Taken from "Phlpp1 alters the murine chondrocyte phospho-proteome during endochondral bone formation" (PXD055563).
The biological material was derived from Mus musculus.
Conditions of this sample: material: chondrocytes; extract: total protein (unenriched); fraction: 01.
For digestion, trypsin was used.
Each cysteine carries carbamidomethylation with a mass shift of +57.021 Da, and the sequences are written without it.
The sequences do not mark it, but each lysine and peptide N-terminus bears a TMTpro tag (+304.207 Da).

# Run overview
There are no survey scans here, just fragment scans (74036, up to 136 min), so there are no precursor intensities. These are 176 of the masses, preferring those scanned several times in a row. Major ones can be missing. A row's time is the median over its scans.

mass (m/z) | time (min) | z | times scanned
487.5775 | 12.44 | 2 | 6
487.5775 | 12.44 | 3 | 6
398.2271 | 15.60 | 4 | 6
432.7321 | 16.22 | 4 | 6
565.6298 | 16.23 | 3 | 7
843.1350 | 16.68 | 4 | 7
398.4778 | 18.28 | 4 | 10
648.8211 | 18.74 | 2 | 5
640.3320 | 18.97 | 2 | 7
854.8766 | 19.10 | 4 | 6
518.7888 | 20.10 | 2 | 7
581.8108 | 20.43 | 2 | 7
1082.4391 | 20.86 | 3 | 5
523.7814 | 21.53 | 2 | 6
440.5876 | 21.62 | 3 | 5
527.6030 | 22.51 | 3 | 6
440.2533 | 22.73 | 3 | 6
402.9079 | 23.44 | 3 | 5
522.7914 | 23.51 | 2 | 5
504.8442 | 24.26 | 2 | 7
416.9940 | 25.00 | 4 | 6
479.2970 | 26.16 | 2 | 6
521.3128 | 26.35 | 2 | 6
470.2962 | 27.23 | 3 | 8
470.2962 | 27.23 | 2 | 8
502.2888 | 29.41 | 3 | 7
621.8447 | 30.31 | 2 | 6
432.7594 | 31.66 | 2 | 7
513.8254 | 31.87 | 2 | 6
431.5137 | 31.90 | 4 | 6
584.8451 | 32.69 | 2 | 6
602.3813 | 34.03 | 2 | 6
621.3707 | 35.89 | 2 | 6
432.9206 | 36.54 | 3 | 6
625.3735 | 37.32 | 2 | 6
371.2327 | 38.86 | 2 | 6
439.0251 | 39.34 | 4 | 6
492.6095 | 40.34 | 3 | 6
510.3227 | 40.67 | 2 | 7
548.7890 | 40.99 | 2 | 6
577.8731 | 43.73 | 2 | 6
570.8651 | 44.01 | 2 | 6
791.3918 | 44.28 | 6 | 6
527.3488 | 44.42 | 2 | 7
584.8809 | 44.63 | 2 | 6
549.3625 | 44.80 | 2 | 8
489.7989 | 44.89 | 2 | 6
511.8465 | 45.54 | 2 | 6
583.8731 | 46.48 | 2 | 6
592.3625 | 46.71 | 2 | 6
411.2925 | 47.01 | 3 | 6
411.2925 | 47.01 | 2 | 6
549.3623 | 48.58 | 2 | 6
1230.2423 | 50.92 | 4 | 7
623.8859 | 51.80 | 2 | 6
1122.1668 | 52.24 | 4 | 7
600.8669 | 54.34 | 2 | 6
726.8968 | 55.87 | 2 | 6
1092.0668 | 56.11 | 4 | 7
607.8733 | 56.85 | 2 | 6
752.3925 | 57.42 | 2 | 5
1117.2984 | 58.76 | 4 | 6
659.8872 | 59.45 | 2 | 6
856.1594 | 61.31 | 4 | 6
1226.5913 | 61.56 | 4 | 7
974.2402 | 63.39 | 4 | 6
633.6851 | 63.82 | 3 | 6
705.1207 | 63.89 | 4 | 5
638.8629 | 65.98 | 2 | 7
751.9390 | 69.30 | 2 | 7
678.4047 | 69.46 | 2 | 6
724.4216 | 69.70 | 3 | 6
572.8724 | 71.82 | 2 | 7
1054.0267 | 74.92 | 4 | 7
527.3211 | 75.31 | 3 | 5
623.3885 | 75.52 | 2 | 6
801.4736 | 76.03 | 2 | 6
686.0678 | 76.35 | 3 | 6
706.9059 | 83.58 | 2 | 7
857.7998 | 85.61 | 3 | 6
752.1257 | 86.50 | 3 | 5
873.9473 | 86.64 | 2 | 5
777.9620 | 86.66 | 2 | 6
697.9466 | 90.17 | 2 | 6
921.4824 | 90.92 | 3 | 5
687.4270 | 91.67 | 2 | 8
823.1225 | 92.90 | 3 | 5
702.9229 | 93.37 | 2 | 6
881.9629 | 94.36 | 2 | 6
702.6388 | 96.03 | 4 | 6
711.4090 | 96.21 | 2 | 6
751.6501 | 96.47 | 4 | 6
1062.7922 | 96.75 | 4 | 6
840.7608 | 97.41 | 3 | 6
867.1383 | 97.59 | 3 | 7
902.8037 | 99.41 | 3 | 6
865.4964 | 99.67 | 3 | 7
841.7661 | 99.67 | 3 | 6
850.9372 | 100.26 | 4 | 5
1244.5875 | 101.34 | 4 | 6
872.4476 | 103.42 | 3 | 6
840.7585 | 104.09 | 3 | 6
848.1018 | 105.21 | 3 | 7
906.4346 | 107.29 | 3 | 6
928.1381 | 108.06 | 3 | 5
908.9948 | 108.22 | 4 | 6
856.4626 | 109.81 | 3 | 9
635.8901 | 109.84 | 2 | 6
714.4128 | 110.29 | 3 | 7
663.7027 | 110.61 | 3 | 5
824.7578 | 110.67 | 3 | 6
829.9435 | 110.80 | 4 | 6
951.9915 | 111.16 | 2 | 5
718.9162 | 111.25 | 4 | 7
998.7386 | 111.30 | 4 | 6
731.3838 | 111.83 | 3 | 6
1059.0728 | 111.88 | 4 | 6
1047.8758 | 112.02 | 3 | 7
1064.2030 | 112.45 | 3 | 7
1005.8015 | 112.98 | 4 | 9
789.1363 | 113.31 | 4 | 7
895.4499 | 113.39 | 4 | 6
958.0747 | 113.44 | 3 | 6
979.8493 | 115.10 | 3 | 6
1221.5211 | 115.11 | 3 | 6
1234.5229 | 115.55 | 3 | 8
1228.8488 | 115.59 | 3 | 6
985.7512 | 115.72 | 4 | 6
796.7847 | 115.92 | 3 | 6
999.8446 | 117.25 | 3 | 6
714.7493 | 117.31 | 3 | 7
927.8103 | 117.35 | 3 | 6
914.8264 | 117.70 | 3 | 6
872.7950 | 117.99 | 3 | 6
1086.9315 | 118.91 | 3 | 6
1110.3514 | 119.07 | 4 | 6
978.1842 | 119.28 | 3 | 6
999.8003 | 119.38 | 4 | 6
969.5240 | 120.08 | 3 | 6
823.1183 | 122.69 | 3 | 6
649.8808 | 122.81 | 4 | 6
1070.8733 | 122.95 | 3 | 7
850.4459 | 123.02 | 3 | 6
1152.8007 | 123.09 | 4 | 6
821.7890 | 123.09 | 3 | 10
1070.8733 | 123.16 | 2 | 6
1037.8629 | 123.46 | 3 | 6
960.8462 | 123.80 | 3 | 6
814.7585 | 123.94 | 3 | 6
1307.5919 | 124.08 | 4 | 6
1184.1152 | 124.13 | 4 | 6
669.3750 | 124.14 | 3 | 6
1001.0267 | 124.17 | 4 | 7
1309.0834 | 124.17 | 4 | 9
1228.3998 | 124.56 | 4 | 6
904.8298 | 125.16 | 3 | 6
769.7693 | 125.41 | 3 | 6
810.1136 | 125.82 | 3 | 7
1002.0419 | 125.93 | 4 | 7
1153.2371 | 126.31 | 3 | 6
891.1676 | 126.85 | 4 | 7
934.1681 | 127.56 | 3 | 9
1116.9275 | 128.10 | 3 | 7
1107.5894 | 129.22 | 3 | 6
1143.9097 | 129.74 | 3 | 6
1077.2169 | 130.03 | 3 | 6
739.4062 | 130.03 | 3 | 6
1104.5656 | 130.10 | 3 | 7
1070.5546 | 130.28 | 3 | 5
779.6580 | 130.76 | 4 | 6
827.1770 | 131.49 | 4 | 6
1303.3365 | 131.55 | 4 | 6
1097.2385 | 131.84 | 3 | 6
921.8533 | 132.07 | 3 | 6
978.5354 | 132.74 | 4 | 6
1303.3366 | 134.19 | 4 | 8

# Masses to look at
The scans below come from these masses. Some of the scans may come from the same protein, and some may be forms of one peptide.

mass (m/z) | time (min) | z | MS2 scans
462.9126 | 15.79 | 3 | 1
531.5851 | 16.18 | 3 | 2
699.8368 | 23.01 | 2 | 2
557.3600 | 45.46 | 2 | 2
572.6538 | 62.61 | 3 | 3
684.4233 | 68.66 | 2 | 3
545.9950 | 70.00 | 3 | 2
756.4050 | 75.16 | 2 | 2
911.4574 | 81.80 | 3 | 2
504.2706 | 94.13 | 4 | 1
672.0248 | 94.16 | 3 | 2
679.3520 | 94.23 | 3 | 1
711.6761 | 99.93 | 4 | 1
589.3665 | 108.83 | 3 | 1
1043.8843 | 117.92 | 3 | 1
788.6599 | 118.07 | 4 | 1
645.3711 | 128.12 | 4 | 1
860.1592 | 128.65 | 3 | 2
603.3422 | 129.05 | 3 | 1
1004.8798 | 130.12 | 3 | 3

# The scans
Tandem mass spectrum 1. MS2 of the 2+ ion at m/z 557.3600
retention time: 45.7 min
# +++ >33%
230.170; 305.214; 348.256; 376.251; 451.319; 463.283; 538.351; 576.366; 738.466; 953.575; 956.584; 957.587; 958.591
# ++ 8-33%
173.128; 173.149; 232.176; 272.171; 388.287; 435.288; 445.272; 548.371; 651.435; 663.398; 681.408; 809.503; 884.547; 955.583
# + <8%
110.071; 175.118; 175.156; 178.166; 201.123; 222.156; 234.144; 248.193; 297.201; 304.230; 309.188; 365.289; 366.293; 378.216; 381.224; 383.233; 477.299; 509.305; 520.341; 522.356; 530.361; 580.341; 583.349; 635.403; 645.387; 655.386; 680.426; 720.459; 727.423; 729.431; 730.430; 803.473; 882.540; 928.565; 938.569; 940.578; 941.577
Peak assignments: none
Proposed peptide: unidentified

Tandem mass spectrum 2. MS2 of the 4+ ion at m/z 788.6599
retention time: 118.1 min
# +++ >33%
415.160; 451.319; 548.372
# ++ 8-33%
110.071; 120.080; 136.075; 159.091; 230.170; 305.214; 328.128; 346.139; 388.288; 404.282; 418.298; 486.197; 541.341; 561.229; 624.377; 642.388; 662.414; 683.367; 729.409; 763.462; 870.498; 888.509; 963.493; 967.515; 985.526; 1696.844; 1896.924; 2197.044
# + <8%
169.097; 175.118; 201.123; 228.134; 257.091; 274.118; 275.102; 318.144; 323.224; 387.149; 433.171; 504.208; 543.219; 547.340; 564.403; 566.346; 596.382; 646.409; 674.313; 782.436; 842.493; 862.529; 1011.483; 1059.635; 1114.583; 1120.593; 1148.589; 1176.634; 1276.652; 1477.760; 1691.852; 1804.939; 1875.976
Peak assignments: 451.319 is y1 +K; 566.346 is y2 +D; 729.409 is y3 +Y; 842.493 is y4 +L; 1691.852 is y11; 1804.939 is y12 +I; 1875.976 is y13 +A; 404.282 is b1 +V; 541.341 is b2 +H; 642.388 is b3 +T; 870.498 is b5 +VE; 985.526 is b6 +D; 1148.589 is b7 +Y; 1276.652 is b8 +Q; 1696.844 is b12; 1896.924 is b14 +AE; 2197.044 is b16 +WN; 624.377 is b3-H2O; 967.515 is b6-H2O; 1120.593 is a7; 110.071 is imm(H); 136.075 is imm(Y); 159.091 is imm(W); 305.214 is cleaved tag
Proposed peptide: VHTVEDYQAIVDAEWNILYDK + a sodium ion in place of a proton (+21.982 Da) (site open) [90%]
Protein: T-complex protein 1 subunit eta (Cct7, P80313)

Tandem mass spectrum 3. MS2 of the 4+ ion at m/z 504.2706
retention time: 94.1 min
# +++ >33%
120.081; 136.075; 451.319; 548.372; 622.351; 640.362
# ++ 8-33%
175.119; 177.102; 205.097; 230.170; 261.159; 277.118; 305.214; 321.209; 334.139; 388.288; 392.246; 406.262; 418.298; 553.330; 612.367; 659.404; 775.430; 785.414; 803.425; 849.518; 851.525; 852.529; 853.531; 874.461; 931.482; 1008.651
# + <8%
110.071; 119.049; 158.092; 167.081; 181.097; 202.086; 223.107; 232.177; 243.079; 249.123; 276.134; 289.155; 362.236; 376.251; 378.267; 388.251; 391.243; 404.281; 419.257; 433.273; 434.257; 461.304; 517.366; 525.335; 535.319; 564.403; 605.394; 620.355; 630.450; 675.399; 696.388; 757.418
Peak assignments: 451.319 is y1 +K; 548.372 is y2 +P; 406.262 is b1 +T; 553.330 is b2 +F; 640.362 is b3 +S; 803.425 is b4 +Y; 874.461 is b5 +A; 931.482 is b6 +G; 659.404 is y3-NH3; 535.319 is b2-H2O; 622.351 is b3-H2O; 785.414 is b4-H2O; 378.267 is a1; 525.335 is a2; 612.367 is a3; 775.430 is a4; 177.102 is internal GF-CO; 205.097 is internal GF; 249.123 is internal FE-CO; 276.134 is internal AGF; 277.118 is internal FE; 334.139 is internal GFE; 120.081 is imm(F); 136.075 is imm(Y); 305.214 is cleaved tag
Proposed peptide: TFSYAGFEMQPK [99%]
Protein: T-complex protein 1 subunit eta (Cct7, P80313)

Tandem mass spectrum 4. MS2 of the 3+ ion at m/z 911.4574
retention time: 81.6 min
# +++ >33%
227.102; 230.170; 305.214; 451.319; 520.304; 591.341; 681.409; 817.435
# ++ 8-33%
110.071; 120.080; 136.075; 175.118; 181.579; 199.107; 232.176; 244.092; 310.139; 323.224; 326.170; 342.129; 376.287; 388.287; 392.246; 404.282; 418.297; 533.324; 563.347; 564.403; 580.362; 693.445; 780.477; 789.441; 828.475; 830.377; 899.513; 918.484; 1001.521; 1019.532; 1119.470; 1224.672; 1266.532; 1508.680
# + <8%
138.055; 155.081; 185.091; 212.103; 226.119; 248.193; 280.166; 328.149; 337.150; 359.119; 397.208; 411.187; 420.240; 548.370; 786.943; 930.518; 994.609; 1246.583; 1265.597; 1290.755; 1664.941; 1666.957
Peak assignments: 451.319 is y1 +K; 580.362 is y2 +E; 681.409 is y3 +T; 828.475 is y4 +F; 899.513 is y5 +A; 1224.672 is y8 +PEV; 392.246 is b1 +S; 520.304 is b2 +Q; 591.341 is b3 +A; 817.435 is b5 +PE; 918.484 is b6 +T; 1019.532 is b7 +T; 1265.597 is b9 +MD; 1508.680 is b11 +QD; 1001.521 is b7-H2O; 563.347 is a3; 789.441 is a5; 199.107 is internal PE-CO; 227.102 is internal PE; 244.092 is internal DQ; 310.139 is internal PET-H2O; 326.170 is internal PEV; 328.149 is internal PET; 342.129 is internal DPE; 359.119 is internal DQD; 397.208 is internal PEVA; 120.080 is imm(F); 305.214 is cleaved tag
Proposed peptide: SQAPETTMDQDPEVAFTEK [99%]
Protein: RRP12-like protein (Rrp12, Q6P5B0)
Probable second peptide in the scan: VEPQATISEIK (2+, m/z 912.04): 533.324 is b2; 564.403 is y2; 693.445 is y3; 780.477 is y4; 930.518 is b6; 994.609 is y6; 1290.755 is y9

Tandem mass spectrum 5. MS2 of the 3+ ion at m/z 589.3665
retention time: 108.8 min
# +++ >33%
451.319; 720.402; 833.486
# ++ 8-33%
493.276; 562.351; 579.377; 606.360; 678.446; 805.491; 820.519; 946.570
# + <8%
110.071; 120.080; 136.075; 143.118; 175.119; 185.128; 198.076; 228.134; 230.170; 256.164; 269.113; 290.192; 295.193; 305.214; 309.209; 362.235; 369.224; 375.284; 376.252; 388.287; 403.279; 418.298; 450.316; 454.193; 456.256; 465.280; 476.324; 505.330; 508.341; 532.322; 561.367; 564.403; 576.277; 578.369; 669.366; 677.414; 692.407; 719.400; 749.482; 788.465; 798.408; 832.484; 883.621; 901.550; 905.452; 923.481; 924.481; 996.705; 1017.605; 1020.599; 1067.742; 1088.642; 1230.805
Peak assignments: 451.319 is y1 +K; 579.377 is y2 +Q; 290.192 is y2(2+); 678.446 is y3 +V; 749.482 is y4 +A; 820.519 is y5 +A; 362.235 is b1 +G; 493.276 is b2 +M; 606.360 is b3 +I; 720.402 is b4 +N; 833.486 is b5 +I; 946.570 is b6 +I; 1017.605 is b7 +A; 1088.642 is b8 +A; 561.367 is y2-H2O; 562.351 is y2-NH3; 465.280 is a2; 578.369 is a3; 692.407 is a4; 805.491 is a5; 185.128 is internal IA; 228.134 is internal IN; 256.164 is internal IAA; 305.214 is cleaved tag
Proposed peptide: GMINIIAAVQK [99%]
Protein: Receptor-type tyrosine-protein phosphatase alpha (Ptpra, P18052)

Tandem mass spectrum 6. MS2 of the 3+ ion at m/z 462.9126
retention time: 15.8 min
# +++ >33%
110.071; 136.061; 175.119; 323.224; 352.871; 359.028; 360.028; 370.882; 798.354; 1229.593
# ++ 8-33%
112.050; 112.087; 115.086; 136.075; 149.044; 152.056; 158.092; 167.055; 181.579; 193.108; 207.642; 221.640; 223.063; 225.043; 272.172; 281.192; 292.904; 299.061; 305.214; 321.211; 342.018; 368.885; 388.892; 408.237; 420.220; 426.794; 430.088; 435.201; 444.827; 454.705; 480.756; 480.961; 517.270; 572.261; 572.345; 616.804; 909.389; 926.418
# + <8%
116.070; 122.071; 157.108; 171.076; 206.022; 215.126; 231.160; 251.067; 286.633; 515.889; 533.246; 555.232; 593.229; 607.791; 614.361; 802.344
Peak assignments: 175.119 is y1 +R; 435.201 is y3 +ME; 572.261 is y4 +H; 286.633 is y4(2+); 798.354 is y6 +PE; 926.418 is y7 +Q; 231.160 is b1(2+) +R; 408.237 is b4(2+) +QPE; 157.108 is y1-H2O; 158.092 is y1-NH3; 555.232 is y4-NH3; 909.389 is y7-NH3; 454.705 is y7-H2O(2+); 572.345 is b2-NH3; 110.071 is imm(H); 112.087 is imm(R-NH3); 305.214 is cleaved tag
Proposed peptide: RQPEHMER [99%]
Protein: Vasodilator-stimulated phosphoprotein (Vasp, P70460)

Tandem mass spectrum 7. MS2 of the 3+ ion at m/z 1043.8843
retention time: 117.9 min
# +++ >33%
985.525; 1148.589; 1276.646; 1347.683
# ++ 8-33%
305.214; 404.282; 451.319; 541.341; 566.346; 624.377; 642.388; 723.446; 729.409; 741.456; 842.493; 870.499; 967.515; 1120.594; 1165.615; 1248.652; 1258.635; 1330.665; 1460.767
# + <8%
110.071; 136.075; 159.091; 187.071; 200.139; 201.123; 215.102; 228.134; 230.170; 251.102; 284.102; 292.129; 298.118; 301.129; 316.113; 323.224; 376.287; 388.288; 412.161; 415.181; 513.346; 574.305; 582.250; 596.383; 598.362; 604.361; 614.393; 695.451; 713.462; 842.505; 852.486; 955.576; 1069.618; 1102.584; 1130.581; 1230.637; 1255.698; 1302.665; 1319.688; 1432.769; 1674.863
Relative to scan 2, the neutral mass is about 21.98 Da lighter. Shared peaks include that scan's b5, b6, b7, b8, y1, y2, y3 and y4. Moved by the same mass: scan 2's b12 to 1674.863.
Peak assignments: 451.319 is y1 +K; 566.346 is y2 +D; 729.409 is y3 +Y; 842.493 is y4 +L; 955.576 is y5 +I; 1069.618 is y6 +N; 1255.698 is y7 +W; 1130.581 is y16(2+); 404.282 is b1 +V; 541.341 is b2 +H; 642.388 is b3 +T; 741.456 is b4 +V; 870.499 is b5 +E; 985.525 is b6 +D; 1148.589 is b7 +Y; 1276.646 is b8 +Q; 1347.683 is b9 +A; 1460.767 is b10 +I; 1674.863 is b12 +VD; 624.377 is b3-H2O; 723.446 is b4-H2O; 852.486 is b5-H2O; 967.515 is b6-H2O; 1258.635 is b8-H2O; 1330.665 is b9-NH3; 376.287 is a1; 513.346 is a2; 614.393 is a3; 713.462 is a4; 842.505 is a5; 1120.594 is a7; 1248.652 is a8; 1319.688 is a9; 1432.769 is a10; 187.071 is internal DA; 200.139 is internal NI-CO; 201.123 is internal TV; 215.102 is internal VD; 228.134 is internal NI; 292.129 is internal YQ; 301.129 is internal WN; 316.113 is internal DAE; 415.181 is internal VDAE; 110.071 is imm(H); 136.075 is imm(Y); 159.091 is imm(W); 305.214 is cleaved tag
Proposed peptide: VHTVEDYQAIVDAEWNILYDK [99%]
Protein: T-complex protein 1 subunit eta (Cct7, P80313)

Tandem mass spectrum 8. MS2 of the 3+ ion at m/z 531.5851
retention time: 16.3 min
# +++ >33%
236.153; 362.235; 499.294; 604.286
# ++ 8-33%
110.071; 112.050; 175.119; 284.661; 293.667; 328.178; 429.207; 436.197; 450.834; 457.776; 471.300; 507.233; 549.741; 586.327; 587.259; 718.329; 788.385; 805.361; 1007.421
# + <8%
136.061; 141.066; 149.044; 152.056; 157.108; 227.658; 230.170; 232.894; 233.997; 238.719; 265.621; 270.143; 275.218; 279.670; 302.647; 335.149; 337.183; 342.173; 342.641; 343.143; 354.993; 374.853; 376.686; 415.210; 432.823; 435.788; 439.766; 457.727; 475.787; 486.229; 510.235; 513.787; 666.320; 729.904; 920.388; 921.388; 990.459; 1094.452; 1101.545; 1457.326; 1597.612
Peak assignments: 175.119 is y1 +R; 335.149 is y2 +C; 436.197 is y3 +T; 507.233 is y4 +A; 604.286 is y5 +P; 302.647 is y5(2+); 718.329 is y6 +N; 805.361 is y7 +S; 920.388 is y8 +D; 1007.421 is y9 +S; 1094.452 is y10 +S; 362.235 is b1 +G; 499.294 is b2 +H; 586.327 is b3 +S; 293.667 is b3(2+); 337.183 is b4(2+) +S; 788.385 is b5 +D; 157.108 is y1-H2O; 587.259 is y5-NH3; 284.661 is b3-H2O(2+); 328.178 is b4-H2O(2+); 429.207 is b6-H2O(2+); 486.229 is b7-H2O(2+); 471.300 is a2; 270.143 is internal PAT; 110.071 is imm(H)
Proposed peptide: GHSSDSNPATCR [99%]
Protein: RRP12-like protein (Rrp12, Q6P5B0)

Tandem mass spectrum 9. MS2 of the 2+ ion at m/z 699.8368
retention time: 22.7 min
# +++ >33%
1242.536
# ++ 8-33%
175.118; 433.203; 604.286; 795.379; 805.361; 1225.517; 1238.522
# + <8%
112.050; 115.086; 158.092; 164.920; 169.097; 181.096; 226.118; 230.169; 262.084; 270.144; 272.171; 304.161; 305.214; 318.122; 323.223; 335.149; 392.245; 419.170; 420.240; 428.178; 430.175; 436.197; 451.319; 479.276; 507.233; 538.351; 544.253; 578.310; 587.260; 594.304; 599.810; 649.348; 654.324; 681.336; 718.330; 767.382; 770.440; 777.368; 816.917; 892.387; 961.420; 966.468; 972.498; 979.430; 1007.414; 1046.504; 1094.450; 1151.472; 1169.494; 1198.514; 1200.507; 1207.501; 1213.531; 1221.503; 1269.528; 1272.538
Relative to scan 8, the neutral mass is about 194.07 Da lighter. The peaks in common include that scan's y1, y2, y3, y4, y5, y6, y7 and y9. Moved by the same mass: scan 8's b3 to 392.245 (b1 here), b5 to 594.304 (b3 here).
Peak assignments: 175.118 is y1 +R; 335.149 is y2 +C; 436.197 is y3 +T; 507.233 is y4 +A; 604.286 is y5 +P; 718.330 is y6 +N; 805.361 is y7 +S; 1007.414 is y9 +SD; 392.245 is b1 +S; 479.276 is b2 +S; 594.304 is b3 +D; 681.336 is b4 +S; 795.379 is b5 +N; 158.092 is y1-NH3; 318.122 is y2-NH3; 419.170 is y3-NH3; 587.260 is y5-NH3; 777.368 is b5-H2O; 1046.504 is b8-H2O; 767.382 is a5; 270.144 is internal PAT; 430.175 is internal PATC; 305.214 is cleaved tag
Proposed peptide: SSDSNPATCR [99%]
Protein: RRP12-like protein (Rrp12, Q6P5B0)

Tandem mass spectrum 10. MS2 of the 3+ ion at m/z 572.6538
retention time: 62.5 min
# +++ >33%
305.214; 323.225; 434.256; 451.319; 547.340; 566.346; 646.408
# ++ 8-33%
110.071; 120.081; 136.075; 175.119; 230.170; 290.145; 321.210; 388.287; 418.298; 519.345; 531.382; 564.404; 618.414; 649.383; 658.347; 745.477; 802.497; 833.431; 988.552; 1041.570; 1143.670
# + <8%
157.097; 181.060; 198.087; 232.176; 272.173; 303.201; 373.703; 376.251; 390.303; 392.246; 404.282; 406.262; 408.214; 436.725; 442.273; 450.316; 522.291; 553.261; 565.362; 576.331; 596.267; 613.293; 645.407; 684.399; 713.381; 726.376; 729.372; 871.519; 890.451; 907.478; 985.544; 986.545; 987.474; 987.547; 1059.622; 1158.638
Peak assignments: 451.319 is y1 +K; 566.346 is y2 +D; 713.381 is y3 +M[Oxidation]; 434.256 is b1 +E; 547.340 is b2 +I; 646.408 is b3 +V; 745.477 is b4 +V; 802.497 is b5 +G; 649.383 is y3-CH4SO; 907.478 is y6-CH4SO; 871.519 is b6-H2O; 986.545 is b7-NH3; 406.262 is a1; 519.345 is a2; 618.414 is a3; 157.097 is internal VG; 305.214 is cleaved tag; 987.547 is b7-NH3 M+1
Proposed peptide: EIVVGSNM[Oxidation]DK [99%]
Protein: Cyclin-dependent kinase 11B (Cdk11b, P24788)

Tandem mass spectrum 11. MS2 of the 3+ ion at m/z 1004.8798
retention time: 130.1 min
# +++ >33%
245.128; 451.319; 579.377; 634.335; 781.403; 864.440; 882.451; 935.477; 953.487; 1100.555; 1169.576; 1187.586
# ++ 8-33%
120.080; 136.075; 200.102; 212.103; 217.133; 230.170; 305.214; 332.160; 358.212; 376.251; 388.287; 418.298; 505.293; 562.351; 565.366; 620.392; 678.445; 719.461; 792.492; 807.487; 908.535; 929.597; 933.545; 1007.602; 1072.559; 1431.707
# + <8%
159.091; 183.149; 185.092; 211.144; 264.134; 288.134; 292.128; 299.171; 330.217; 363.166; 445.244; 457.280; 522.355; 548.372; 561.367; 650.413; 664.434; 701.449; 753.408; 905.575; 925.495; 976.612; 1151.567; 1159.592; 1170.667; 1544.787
Peak assignments: 451.319 is y1 +K; 579.377 is y2 +Q; 678.445 is y3 +V; 807.487 is y4 +E; 908.535 is y5 +T; 1007.602 is y6 +V; 1170.667 is y7 +Y; 376.251 is b1 +A; 505.293 is b2 +E; 634.335 is b3 +E; 781.403 is b4 +F; 882.451 is b5 +T; 953.487 is b6 +A; 1100.555 is b7 +F; 1187.586 is b8 +S; 1431.707 is b10 +PF; 1544.787 is b11 +L; 561.367 is y2-H2O; 562.351 is y2-NH3; 864.440 is b5-H2O; 935.477 is b6-H2O; 1169.576 is b8-H2O; 753.408 is a4; 925.495 is a6; 1072.559 is a7; 1159.592 is a8; 185.092 is internal SP; 200.102 is internal AQ; 217.133 is internal PF-CO; 245.128 is internal PF; 264.134 is internal QY-CO; 292.128 is internal QY; 299.171 is internal VAQ; 332.160 is internal FSP; 358.212 is internal PFL; 363.166 is internal AQY; 445.244 is internal SPFL; 457.280 is internal PFLV; 120.080 is imm(F); 136.075 is imm(Y); 305.214 is cleaved tag
Proposed peptide: AEEFTAFSPFLVAQYVTEVQK [99%]
Protein: URB2 ribosome biogenesis 2 homolog (S. cerevisiae) (Urb2, E9Q7L1)
Probable second peptide in the scan: ITTVPLPTAPNVPIIDYEVSISGEWSPWQAK (4+, m/z 1005.05): 522.355 is y2; 620.392 is b3; 650.413 is y3; 719.461 is b4; 929.597 is b6; 933.545 is y5

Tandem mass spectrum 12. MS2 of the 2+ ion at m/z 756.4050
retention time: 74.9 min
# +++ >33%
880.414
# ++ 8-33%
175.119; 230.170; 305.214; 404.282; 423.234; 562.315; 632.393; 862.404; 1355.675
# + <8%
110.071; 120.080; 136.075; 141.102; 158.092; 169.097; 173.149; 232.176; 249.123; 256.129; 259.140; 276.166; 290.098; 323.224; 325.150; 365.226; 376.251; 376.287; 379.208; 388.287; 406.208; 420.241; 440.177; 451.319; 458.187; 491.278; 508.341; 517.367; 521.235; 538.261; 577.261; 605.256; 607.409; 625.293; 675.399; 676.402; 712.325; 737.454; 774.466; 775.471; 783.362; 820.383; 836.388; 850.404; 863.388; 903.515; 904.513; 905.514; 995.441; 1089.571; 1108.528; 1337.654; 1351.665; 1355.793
Peak assignments: 175.119 is y1 +R; 276.166 is y2 +T; 423.234 is y3 +F; 538.261 is y4 +D; 625.293 is y5 +S; 712.325 is y6 +S; 783.362 is y7 +A; 880.414 is y8 +P; 995.441 is y9 +D; 1108.528 is y10 +L; 404.282 is b1 +V; 517.367 is b2 +L; 632.393 is b3 +D; 1089.571 is b8; 158.092 is y1-NH3; 259.140 is y2-NH3; 406.208 is y3-NH3; 521.235 is y4-NH3; 862.404 is y8-H2O; 863.388 is y8-NH3; 376.287 is a1; 141.102 is internal PA-CO; 169.097 is internal PA; 249.123 is internal FT; 256.129 is internal PAS; 290.098 is internal SSD; 458.187 is internal PASSD; 605.256 is internal PASSDF; 120.080 is imm(F); 305.214 is cleaved tag
Proposed peptide: VLDPASSDFTR [99%]
Protein: RRP12-like protein (Rrp12, Q6P5B0)
Probable second peptide in the scan: DAALVEVGK (2+, m/z 755.46): 451.319 is y1; 491.278 is b2; 508.341 is y2; 562.315 is b3; 607.409 is y3; 675.399 is b4; 774.466 is b5; 903.515 is b6

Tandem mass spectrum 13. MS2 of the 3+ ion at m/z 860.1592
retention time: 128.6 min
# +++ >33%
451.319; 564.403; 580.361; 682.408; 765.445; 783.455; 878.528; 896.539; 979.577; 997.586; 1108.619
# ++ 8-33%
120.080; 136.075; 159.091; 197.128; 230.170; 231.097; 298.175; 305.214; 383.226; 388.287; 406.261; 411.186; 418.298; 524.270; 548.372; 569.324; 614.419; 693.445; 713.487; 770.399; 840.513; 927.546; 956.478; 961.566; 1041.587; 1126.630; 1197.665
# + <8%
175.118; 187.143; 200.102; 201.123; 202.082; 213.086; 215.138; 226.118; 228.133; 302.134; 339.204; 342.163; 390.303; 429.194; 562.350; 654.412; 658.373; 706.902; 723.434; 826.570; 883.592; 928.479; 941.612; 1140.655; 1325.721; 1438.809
Peak assignments: 451.319 is y1 +K; 580.361 is y2 +E; 693.445 is y3 +L; 840.513 is y4 +F; 927.546 is y5 +S; 1041.587 is y6 +N; 1140.655 is y7 +V; 406.261 is b1 +T; 569.324 is b2 +Y; 682.408 is b3 +L; 783.455 is b4 +T; 896.539 is b5 +I; 997.586 is b6 +T; 1126.630 is b7 +E; 1197.665 is b8 +A; 1325.721 is b9 +Q; 1438.809 is b10 +L; 562.350 is y2-H2O; 765.445 is b4-H2O; 878.528 is b5-H2O; 979.577 is b6-H2O; 1108.619 is b7-H2O; 654.412 is a3; 187.143 is internal LT-CO; 197.128 is internal LT-H2O; 200.102 is internal AQ; 202.082 is internal NS; 213.086 is internal TE-H2O; 215.138 is internal LT; 231.097 is internal TE; 302.134 is internal TEA; 120.080 is imm(F); 136.075 is imm(Y); 305.214 is cleaved tag
Proposed peptide: TYLTITEAQLVNSFLEK [99%]
Protein: RRP12-like protein (Rrp12, Q6P5B0)

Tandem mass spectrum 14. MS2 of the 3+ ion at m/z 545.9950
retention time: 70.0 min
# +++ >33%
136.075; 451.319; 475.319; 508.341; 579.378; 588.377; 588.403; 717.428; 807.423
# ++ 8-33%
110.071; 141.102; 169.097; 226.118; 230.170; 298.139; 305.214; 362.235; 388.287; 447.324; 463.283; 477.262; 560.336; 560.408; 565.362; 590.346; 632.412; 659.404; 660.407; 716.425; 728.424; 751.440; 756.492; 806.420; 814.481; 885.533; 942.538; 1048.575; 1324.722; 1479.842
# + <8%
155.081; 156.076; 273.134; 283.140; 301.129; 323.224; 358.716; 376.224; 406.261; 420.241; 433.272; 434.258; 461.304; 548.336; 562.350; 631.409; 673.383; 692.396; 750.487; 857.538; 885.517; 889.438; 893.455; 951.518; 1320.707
Peak assignments: 451.319 is y1 +K; 588.377 is y2 +H; 751.440 is y3 +Y; 376.224 is y3(2+); 951.518 is y5 +AE; 1048.575 is y6 +P; 362.235 is b1 +G; 475.319 is b2 +L; 588.403 is b3 +L; 756.492 is b5 +PA; 885.533 is b6 +E; 447.324 is a2; 560.408 is a3; 857.538 is a6; 141.102 is internal PA-CO; 169.097 is internal PA; 273.134 is internal YH-CO; 298.139 is internal PAE; 301.129 is internal YH; 110.071 is imm(H); 136.075 is imm(Y); 305.214 is cleaved tag
Proposed peptide: GLLPAEYHK [99%]
Protein: RRP12-like protein (Rrp12, Q6P5B0)

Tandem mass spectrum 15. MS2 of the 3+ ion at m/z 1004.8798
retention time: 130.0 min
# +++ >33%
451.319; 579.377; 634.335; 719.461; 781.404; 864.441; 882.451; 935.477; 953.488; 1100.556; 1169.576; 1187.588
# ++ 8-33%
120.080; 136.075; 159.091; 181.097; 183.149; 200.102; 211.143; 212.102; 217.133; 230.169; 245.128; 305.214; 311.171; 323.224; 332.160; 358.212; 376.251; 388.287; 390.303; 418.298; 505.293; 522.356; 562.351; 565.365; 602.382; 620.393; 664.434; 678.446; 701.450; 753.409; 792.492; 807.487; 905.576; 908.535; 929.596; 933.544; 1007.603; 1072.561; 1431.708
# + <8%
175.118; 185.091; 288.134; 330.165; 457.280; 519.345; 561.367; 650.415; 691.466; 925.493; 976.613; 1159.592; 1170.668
Same precursor as scan 11 and at about the same time. Recurring here: that scan's b10, y1, y2, y3, y4, y5, y6 and y7.
Peak assignments: 451.319 is y1 +K; 579.377 is y2 +Q; 678.446 is y3 +V; 807.487 is y4 +E; 908.535 is y5 +T; 1007.603 is y6 +V; 1170.668 is y7 +Y; 376.251 is b1 +A; 505.293 is b2 +E; 634.335 is b3 +E; 781.404 is b4 +F; 882.451 is b5 +T; 953.488 is b6 +A; 1100.556 is b7 +F; 1187.588 is b8 +S; 1431.708 is b10 +PF; 561.367 is y2-H2O; 562.351 is y2-NH3; 864.441 is b5-H2O; 935.477 is b6-H2O; 1169.576 is b8-H2O; 753.409 is a4; 925.493 is a6; 1072.561 is a7; 1159.592 is a8; 185.091 is internal SP; 200.102 is internal AQ; 217.133 is internal PF-CO; 245.128 is internal PF; 330.165 is internal VTE; 332.160 is internal FSP; 358.212 is internal PFL; 457.280 is internal PFLV; 120.080 is imm(F); 136.075 is imm(Y); 305.214 is cleaved tag
Proposed peptide: AEEFTAFSPFLVAQYVTEVQK [99%]
Protein: URB2 ribosome biogenesis 2 homolog (S. cerevisiae) (Urb2, E9Q7L1)
Probable second peptide in the scan: ITTVPLPTAPNVPIIDYEVSISGEWSPWQAK (4+, m/z 1005.05): 519.345 is b2; 522.356 is y2; 620.393 is b3; 650.415 is y3; 719.461 is b4; 929.596 is b6; 933.544 is y5

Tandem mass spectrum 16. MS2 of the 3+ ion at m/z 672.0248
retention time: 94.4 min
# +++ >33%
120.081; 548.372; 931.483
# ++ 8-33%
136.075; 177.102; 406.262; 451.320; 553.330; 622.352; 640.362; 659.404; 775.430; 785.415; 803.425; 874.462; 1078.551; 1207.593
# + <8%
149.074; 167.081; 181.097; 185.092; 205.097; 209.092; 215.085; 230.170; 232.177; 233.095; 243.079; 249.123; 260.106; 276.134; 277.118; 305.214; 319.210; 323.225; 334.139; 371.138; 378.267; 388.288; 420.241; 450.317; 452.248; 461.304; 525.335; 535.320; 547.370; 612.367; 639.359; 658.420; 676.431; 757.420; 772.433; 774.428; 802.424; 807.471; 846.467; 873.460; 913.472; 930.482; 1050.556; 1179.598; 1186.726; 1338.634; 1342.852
The same neutral mass as scan 3, at another charge and at about the same time. The peaks in common include scan 3's b1, b2, b3, b4, b5, b6, y1 and y2.
Peak assignments: 451.320 is y1 +K; 548.372 is y2 +P; 676.431 is y3 +Q; 807.471 is y4 +M; 406.262 is b1 +T; 553.330 is b2 +F; 640.362 is b3 +S; 803.425 is b4 +Y; 874.462 is b5 +A; 931.483 is b6 +G; 1078.551 is b7 +F; 1207.593 is b8 +E; 1338.634 is b9 +M; 658.420 is y3-H2O; 659.404 is y3-NH3; 535.320 is b2-H2O; 622.352 is b3-H2O; 785.415 is b4-H2O; 913.472 is b6-H2O; 378.267 is a1; 525.335 is a2; 612.367 is a3; 775.430 is a4; 846.467 is a5; 1050.556 is a7; 1179.598 is a8; 177.102 is internal GF-CO; 205.097 is internal GF; 249.123 is internal FE-CO; 260.106 is internal MQ; 276.134 is internal AGF; 277.118 is internal FE; 334.139 is internal GFE; 120.081 is imm(F); 136.075 is imm(Y); 305.214 is cleaved tag
Proposed peptide: TFSYAGFEMQPK [99%]
Protein: T-complex protein 1 subunit eta (Cct7, P80313)

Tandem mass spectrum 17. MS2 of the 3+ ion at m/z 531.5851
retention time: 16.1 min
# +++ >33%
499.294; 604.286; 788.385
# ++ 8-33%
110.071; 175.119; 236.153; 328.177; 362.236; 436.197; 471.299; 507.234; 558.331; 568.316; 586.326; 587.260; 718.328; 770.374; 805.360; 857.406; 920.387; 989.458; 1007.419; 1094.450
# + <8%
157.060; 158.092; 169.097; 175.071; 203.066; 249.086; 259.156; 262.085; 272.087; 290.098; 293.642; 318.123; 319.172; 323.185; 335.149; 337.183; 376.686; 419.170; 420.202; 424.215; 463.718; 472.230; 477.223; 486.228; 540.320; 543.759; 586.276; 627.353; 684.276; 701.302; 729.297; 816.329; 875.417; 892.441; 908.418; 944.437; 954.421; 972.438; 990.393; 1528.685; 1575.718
Same precursor as scan 8 and at about the same time. Recurring here: that scan's y3, y4, y5, y6, y7, y8, y9 and y10.
Peak assignments: 175.119 is y1 +R; 335.149 is y2 +C; 436.197 is y3 +T; 507.234 is y4 +A; 604.286 is y5 +P; 718.328 is y6 +N; 805.360 is y7 +S; 920.387 is y8 +D; 1007.419 is y9 +S; 1094.450 is y10 +S; 362.236 is b1 +G; 499.294 is b2 +H; 586.326 is b3 +S; 337.183 is b4(2+) +S; 788.385 is b5 +D; 875.417 is b6 +S; 989.458 is b7 +N; 543.759 is b8(2+) +P; 158.092 is y1-NH3; 318.123 is y2-NH3; 419.170 is y3-NH3; 586.276 is y5-H2O; 587.260 is y5-NH3; 293.642 is y5-H2O(2+); 701.302 is y6-NH3; 990.393 is y9-NH3; 568.316 is b3-H2O; 328.177 is b4-H2O(2+); 770.374 is b5-H2O; 857.406 is b6-H2O; 972.438 is b7-NH3; 486.228 is b7-H2O(2+); 471.299 is a2; 558.331 is a3; 157.060 is internal SS-H2O; 169.097 is internal PA; 175.071 is internal SS; 203.066 is internal SD; 262.085 is internal TC; 272.087 is internal SSD-H2O; 290.098 is internal SSD; 110.071 is imm(H)
Proposed peptide: GHSSDSNPATCR [99%]
Protein: RRP12-like protein (Rrp12, Q6P5B0)

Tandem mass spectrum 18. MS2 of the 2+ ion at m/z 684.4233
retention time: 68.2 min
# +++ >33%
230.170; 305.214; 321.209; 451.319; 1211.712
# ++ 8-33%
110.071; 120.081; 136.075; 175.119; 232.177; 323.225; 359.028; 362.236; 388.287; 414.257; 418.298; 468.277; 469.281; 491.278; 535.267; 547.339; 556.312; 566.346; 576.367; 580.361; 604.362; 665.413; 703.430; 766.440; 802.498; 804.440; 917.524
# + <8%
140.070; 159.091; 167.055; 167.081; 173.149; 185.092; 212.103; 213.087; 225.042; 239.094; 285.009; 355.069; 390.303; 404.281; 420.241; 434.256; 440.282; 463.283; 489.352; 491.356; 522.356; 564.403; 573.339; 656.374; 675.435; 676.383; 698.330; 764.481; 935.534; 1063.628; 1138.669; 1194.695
Peak assignments: 451.319 is y1 +K; 566.346 is y2 +D; 665.413 is y3 +V; 764.481 is y4 +V; 362.236 is b1 +G; 491.278 is b2 +E; 604.362 is b3 +L; 703.430 is b4 +V; 802.498 is b5 +V; 917.524 is b6 +D; 463.283 is a2; 576.367 is a3; 675.435 is a4; 305.214 is cleaved tag
Proposed peptide: GELVVDK [99%]
Protein: Centrin-3 (Cetn3, O35648)

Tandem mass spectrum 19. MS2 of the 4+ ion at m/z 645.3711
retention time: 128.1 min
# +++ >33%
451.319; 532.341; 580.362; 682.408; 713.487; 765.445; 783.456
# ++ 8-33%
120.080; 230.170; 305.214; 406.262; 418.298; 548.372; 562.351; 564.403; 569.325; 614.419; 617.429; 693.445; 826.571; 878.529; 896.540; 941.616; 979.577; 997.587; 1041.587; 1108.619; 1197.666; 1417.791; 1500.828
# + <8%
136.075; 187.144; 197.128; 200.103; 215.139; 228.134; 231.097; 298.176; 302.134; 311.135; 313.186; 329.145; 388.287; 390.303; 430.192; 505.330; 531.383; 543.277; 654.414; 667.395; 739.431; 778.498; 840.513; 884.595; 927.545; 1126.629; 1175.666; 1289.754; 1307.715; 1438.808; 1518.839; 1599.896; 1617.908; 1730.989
Same neutral mass as scan 13, at another charge. Recurring here: that scan's b8, b10, y1, y2, y3, y4, y5 and y6.
Peak assignments: 451.319 is y1 +K; 580.362 is y2 +E; 693.445 is y3 +L; 840.513 is y4 +F; 927.545 is y5 +S; 1041.587 is y6 +N; 406.262 is b1 +T; 569.325 is b2 +Y; 682.408 is b3 +L; 783.456 is b4 +T; 896.540 is b5 +I; 997.587 is b6 +T; 1126.629 is b7 +E; 1197.666 is b8 +A; 1438.808 is b10 +QL; 562.351 is y2-H2O; 765.445 is b4-H2O; 878.529 is b5-H2O; 979.577 is b6-H2O; 1108.619 is b7-H2O; 1307.715 is b9-H2O; 654.414 is a3; 187.144 is internal LT-CO; 197.128 is internal LT-H2O; 200.103 is internal AQ; 215.139 is internal LT; 231.097 is internal TE; 302.134 is internal TEA; 311.135 is internal EAQ-H2O; 313.186 is internal AQL; 329.145 is internal EAQ; 430.192 is internal TEAQ; 120.080 is imm(F); 136.075 is imm(Y); 305.214 is cleaved tag
Proposed peptide: TYLTITEAQLVNSFLEK [99%]
Protein: RRP12-like protein (Rrp12, Q6P5B0)

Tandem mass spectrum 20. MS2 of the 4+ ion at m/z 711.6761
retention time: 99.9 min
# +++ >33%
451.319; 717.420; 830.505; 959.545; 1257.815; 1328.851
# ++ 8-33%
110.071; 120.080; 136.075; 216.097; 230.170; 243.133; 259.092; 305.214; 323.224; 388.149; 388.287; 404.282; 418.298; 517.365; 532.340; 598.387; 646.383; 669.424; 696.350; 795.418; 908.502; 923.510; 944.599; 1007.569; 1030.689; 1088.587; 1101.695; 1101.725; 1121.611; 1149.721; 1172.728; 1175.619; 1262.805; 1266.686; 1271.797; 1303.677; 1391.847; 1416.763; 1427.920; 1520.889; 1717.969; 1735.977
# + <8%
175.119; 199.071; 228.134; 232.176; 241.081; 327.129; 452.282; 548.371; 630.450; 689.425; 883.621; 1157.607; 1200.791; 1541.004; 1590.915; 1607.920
Peak assignments: 451.319 is y1 +K; 883.621 is y2 +K; 1030.689 is y3 +F; 1101.725 is y4 +A; 1200.791 is y5 +V; 1257.815 is y6 +G; 1328.851 is y7 +A; 1427.920 is y8 +V; 1541.004 is y9 +L; 404.282 is b1 +V; 532.340 is b2 +Q; 646.383 is b4 +GG; 717.420 is b5 +A; 830.505 is b6 +L; 959.545 is b7 +E; 1088.587 is b8 +E; 1175.619 is b9 +S; 1303.677 is b10 +Q; 1416.763 is b11 +L; 1157.607 is b9-H2O; 689.425 is a5; 216.097 is internal SQ; 228.134 is internal VAG; 241.081 is internal EE-H2O; 243.133 is internal LE; 259.092 is internal EE; 120.080 is imm(F); 305.214 is cleaved tag
Proposed peptide: VQGGALEESQLVAGVAFKK [99%]
Protein: T-complex protein 1 subunit eta (Cct7, P80313)

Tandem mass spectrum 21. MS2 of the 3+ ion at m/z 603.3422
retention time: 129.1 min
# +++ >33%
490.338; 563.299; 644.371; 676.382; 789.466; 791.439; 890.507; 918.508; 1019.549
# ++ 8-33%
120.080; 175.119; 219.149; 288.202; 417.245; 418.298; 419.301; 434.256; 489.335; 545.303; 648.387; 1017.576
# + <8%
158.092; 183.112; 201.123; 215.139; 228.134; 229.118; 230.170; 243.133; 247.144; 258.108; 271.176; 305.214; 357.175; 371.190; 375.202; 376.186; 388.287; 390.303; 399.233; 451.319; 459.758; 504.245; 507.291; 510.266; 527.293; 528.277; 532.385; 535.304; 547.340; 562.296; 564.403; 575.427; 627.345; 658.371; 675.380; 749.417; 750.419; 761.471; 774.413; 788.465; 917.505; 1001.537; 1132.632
Peak assignments: 175.119 is y1 +R; 288.202 is y2 +L; 417.245 is y3 +E; 545.303 is y4 +Q; 644.371 is y5 +V; 791.439 is y6 +F; 890.507 is y7 +V; 1019.549 is y8 +E; 1132.632 is y9 +I; 434.256 is b1 +E; 563.299 is b2 +E; 676.382 is b3 +I; 789.466 is b4 +I; 918.508 is b5 +E; 1017.576 is b6 +V; 158.092 is y1-NH3; 271.176 is y2-NH3; 399.233 is y3-H2O; 527.293 is y4-H2O; 528.277 is y4-NH3; 627.345 is y5-NH3; 774.413 is y6-NH3; 1001.537 is y8-H2O; 658.371 is b3-H2O; 535.304 is a2; 648.387 is a3; 761.471 is a4; 201.123 is internal EV-CO; 215.139 is internal EI-CO; 219.149 is internal VF-CO; 228.134 is internal VQ; 229.118 is internal EV; 243.133 is internal EI; 247.144 is internal VF; 258.108 is internal QE; 357.175 is internal VQE; 371.190 is internal QEL; 375.202 is internal FVQ; 376.186 is internal EVF; 504.245 is internal FVQE; 120.080 is imm(F); 305.214 is cleaved tag
Proposed peptide: EEIIEVFVQELR [99%]
Protein: Vasodilator-stimulated phosphoprotein (Vasp, P70460)

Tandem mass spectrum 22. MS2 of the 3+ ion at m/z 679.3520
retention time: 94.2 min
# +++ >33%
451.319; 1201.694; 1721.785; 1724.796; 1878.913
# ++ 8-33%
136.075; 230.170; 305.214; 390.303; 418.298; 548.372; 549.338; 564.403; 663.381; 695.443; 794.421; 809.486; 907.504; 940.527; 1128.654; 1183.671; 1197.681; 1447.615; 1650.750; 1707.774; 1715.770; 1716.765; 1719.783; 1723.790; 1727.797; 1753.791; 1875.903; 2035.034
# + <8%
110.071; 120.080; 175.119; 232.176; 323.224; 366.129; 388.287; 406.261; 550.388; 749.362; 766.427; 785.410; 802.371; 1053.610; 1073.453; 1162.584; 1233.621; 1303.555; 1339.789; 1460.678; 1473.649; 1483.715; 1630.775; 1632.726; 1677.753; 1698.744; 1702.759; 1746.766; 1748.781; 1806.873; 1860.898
Peak assignments: 451.319 is y1 +K; 548.372 is y2 +P; 1162.584 is y7; 1233.621 is y8 +A; 1483.715 is y10 +SY; 1630.775 is y11 +F; 406.261 is b1 +T; 785.410 is b4-H2O; 120.080 is imm(F); 136.075 is imm(Y); 305.214 is cleaved tag
Proposed peptide: TFSYAGFEMQPK with a sodium ion in place of a proton (+21.982 Da); the site is not settled [40%]; alternatively something else [60%]
Protein: T-complex protein 1 subunit eta (Cct7, P80313), if the peptide is right

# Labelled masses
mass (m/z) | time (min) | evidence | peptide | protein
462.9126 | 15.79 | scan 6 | RQPEHMER | Vasp
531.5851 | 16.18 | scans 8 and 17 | GHSSDSNPATCR | Rrp12
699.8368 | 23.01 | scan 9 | SSDSNPATCR | Rrp12
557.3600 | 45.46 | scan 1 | no label | -
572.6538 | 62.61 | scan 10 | EIVVGSNM[Oxidation]DK | Cdk11b
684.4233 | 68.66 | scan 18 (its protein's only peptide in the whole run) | GELVVDK | Cetn3 (rests on one peptide)
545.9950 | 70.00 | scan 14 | GLLPAEYHK | Rrp12
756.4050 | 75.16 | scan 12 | VLDPASSDFTR | Rrp12
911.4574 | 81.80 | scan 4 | SQAPETTMDQDPEVAFTEK | Rrp12
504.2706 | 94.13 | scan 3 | TFSYAGFEMQPK | Cct7
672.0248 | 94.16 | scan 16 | TFSYAGFEMQPK | Cct7
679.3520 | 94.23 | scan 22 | TFSYAGFEMQPK plus a sodium ion in place of a proton (+21.982 Da), site not determined (only a guess) | Cct7, if the peptide is right
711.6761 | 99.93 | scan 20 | VQGGALEESQLVAGVAFKK | Cct7
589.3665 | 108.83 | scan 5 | GMINIIAAVQK | Ptpra
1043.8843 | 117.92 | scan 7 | VHTVEDYQAIVDAEWNILYDK | Cct7
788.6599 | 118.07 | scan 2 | VHTVEDYQAIVDAEWNILYDK + a sodium ion in place of a proton (+21.982 Da) (site open) | Cct7
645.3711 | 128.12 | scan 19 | TYLTITEAQLVNSFLEK | Rrp12
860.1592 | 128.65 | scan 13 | TYLTITEAQLVNSFLEK | Rrp12
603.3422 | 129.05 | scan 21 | EEIIEVFVQELR | Vasp
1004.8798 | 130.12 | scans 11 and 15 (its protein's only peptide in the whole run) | AEEFTAFSPFLVAQYVTEVQK | Urb2 (rests on one peptide)

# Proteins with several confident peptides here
- Scans 2, 3, 7, 16 and 20: 3 peptides of T-complex protein 1 subunit eta (Cct7, P80313). These scans cover residues 200-230 and 257-277 of its 544 residues. Scan 22 may belong here too.
- Scans 4, 8, 9, 12, 13, 14, 17 and 19: 6 peptides of RRP12-like protein (Rrp12, Q6P5B0). These scans cover residues 21-32, 72-90, 720-736, 741-751 and 1023-1031 of its 1295 residues.
- Scans 6 and 21: 2 peptides of Vasodilator-stimulated phosphoprotein (Vasp, P70460). These scans cover residues 143-150 and 359-370 of its 375 residues.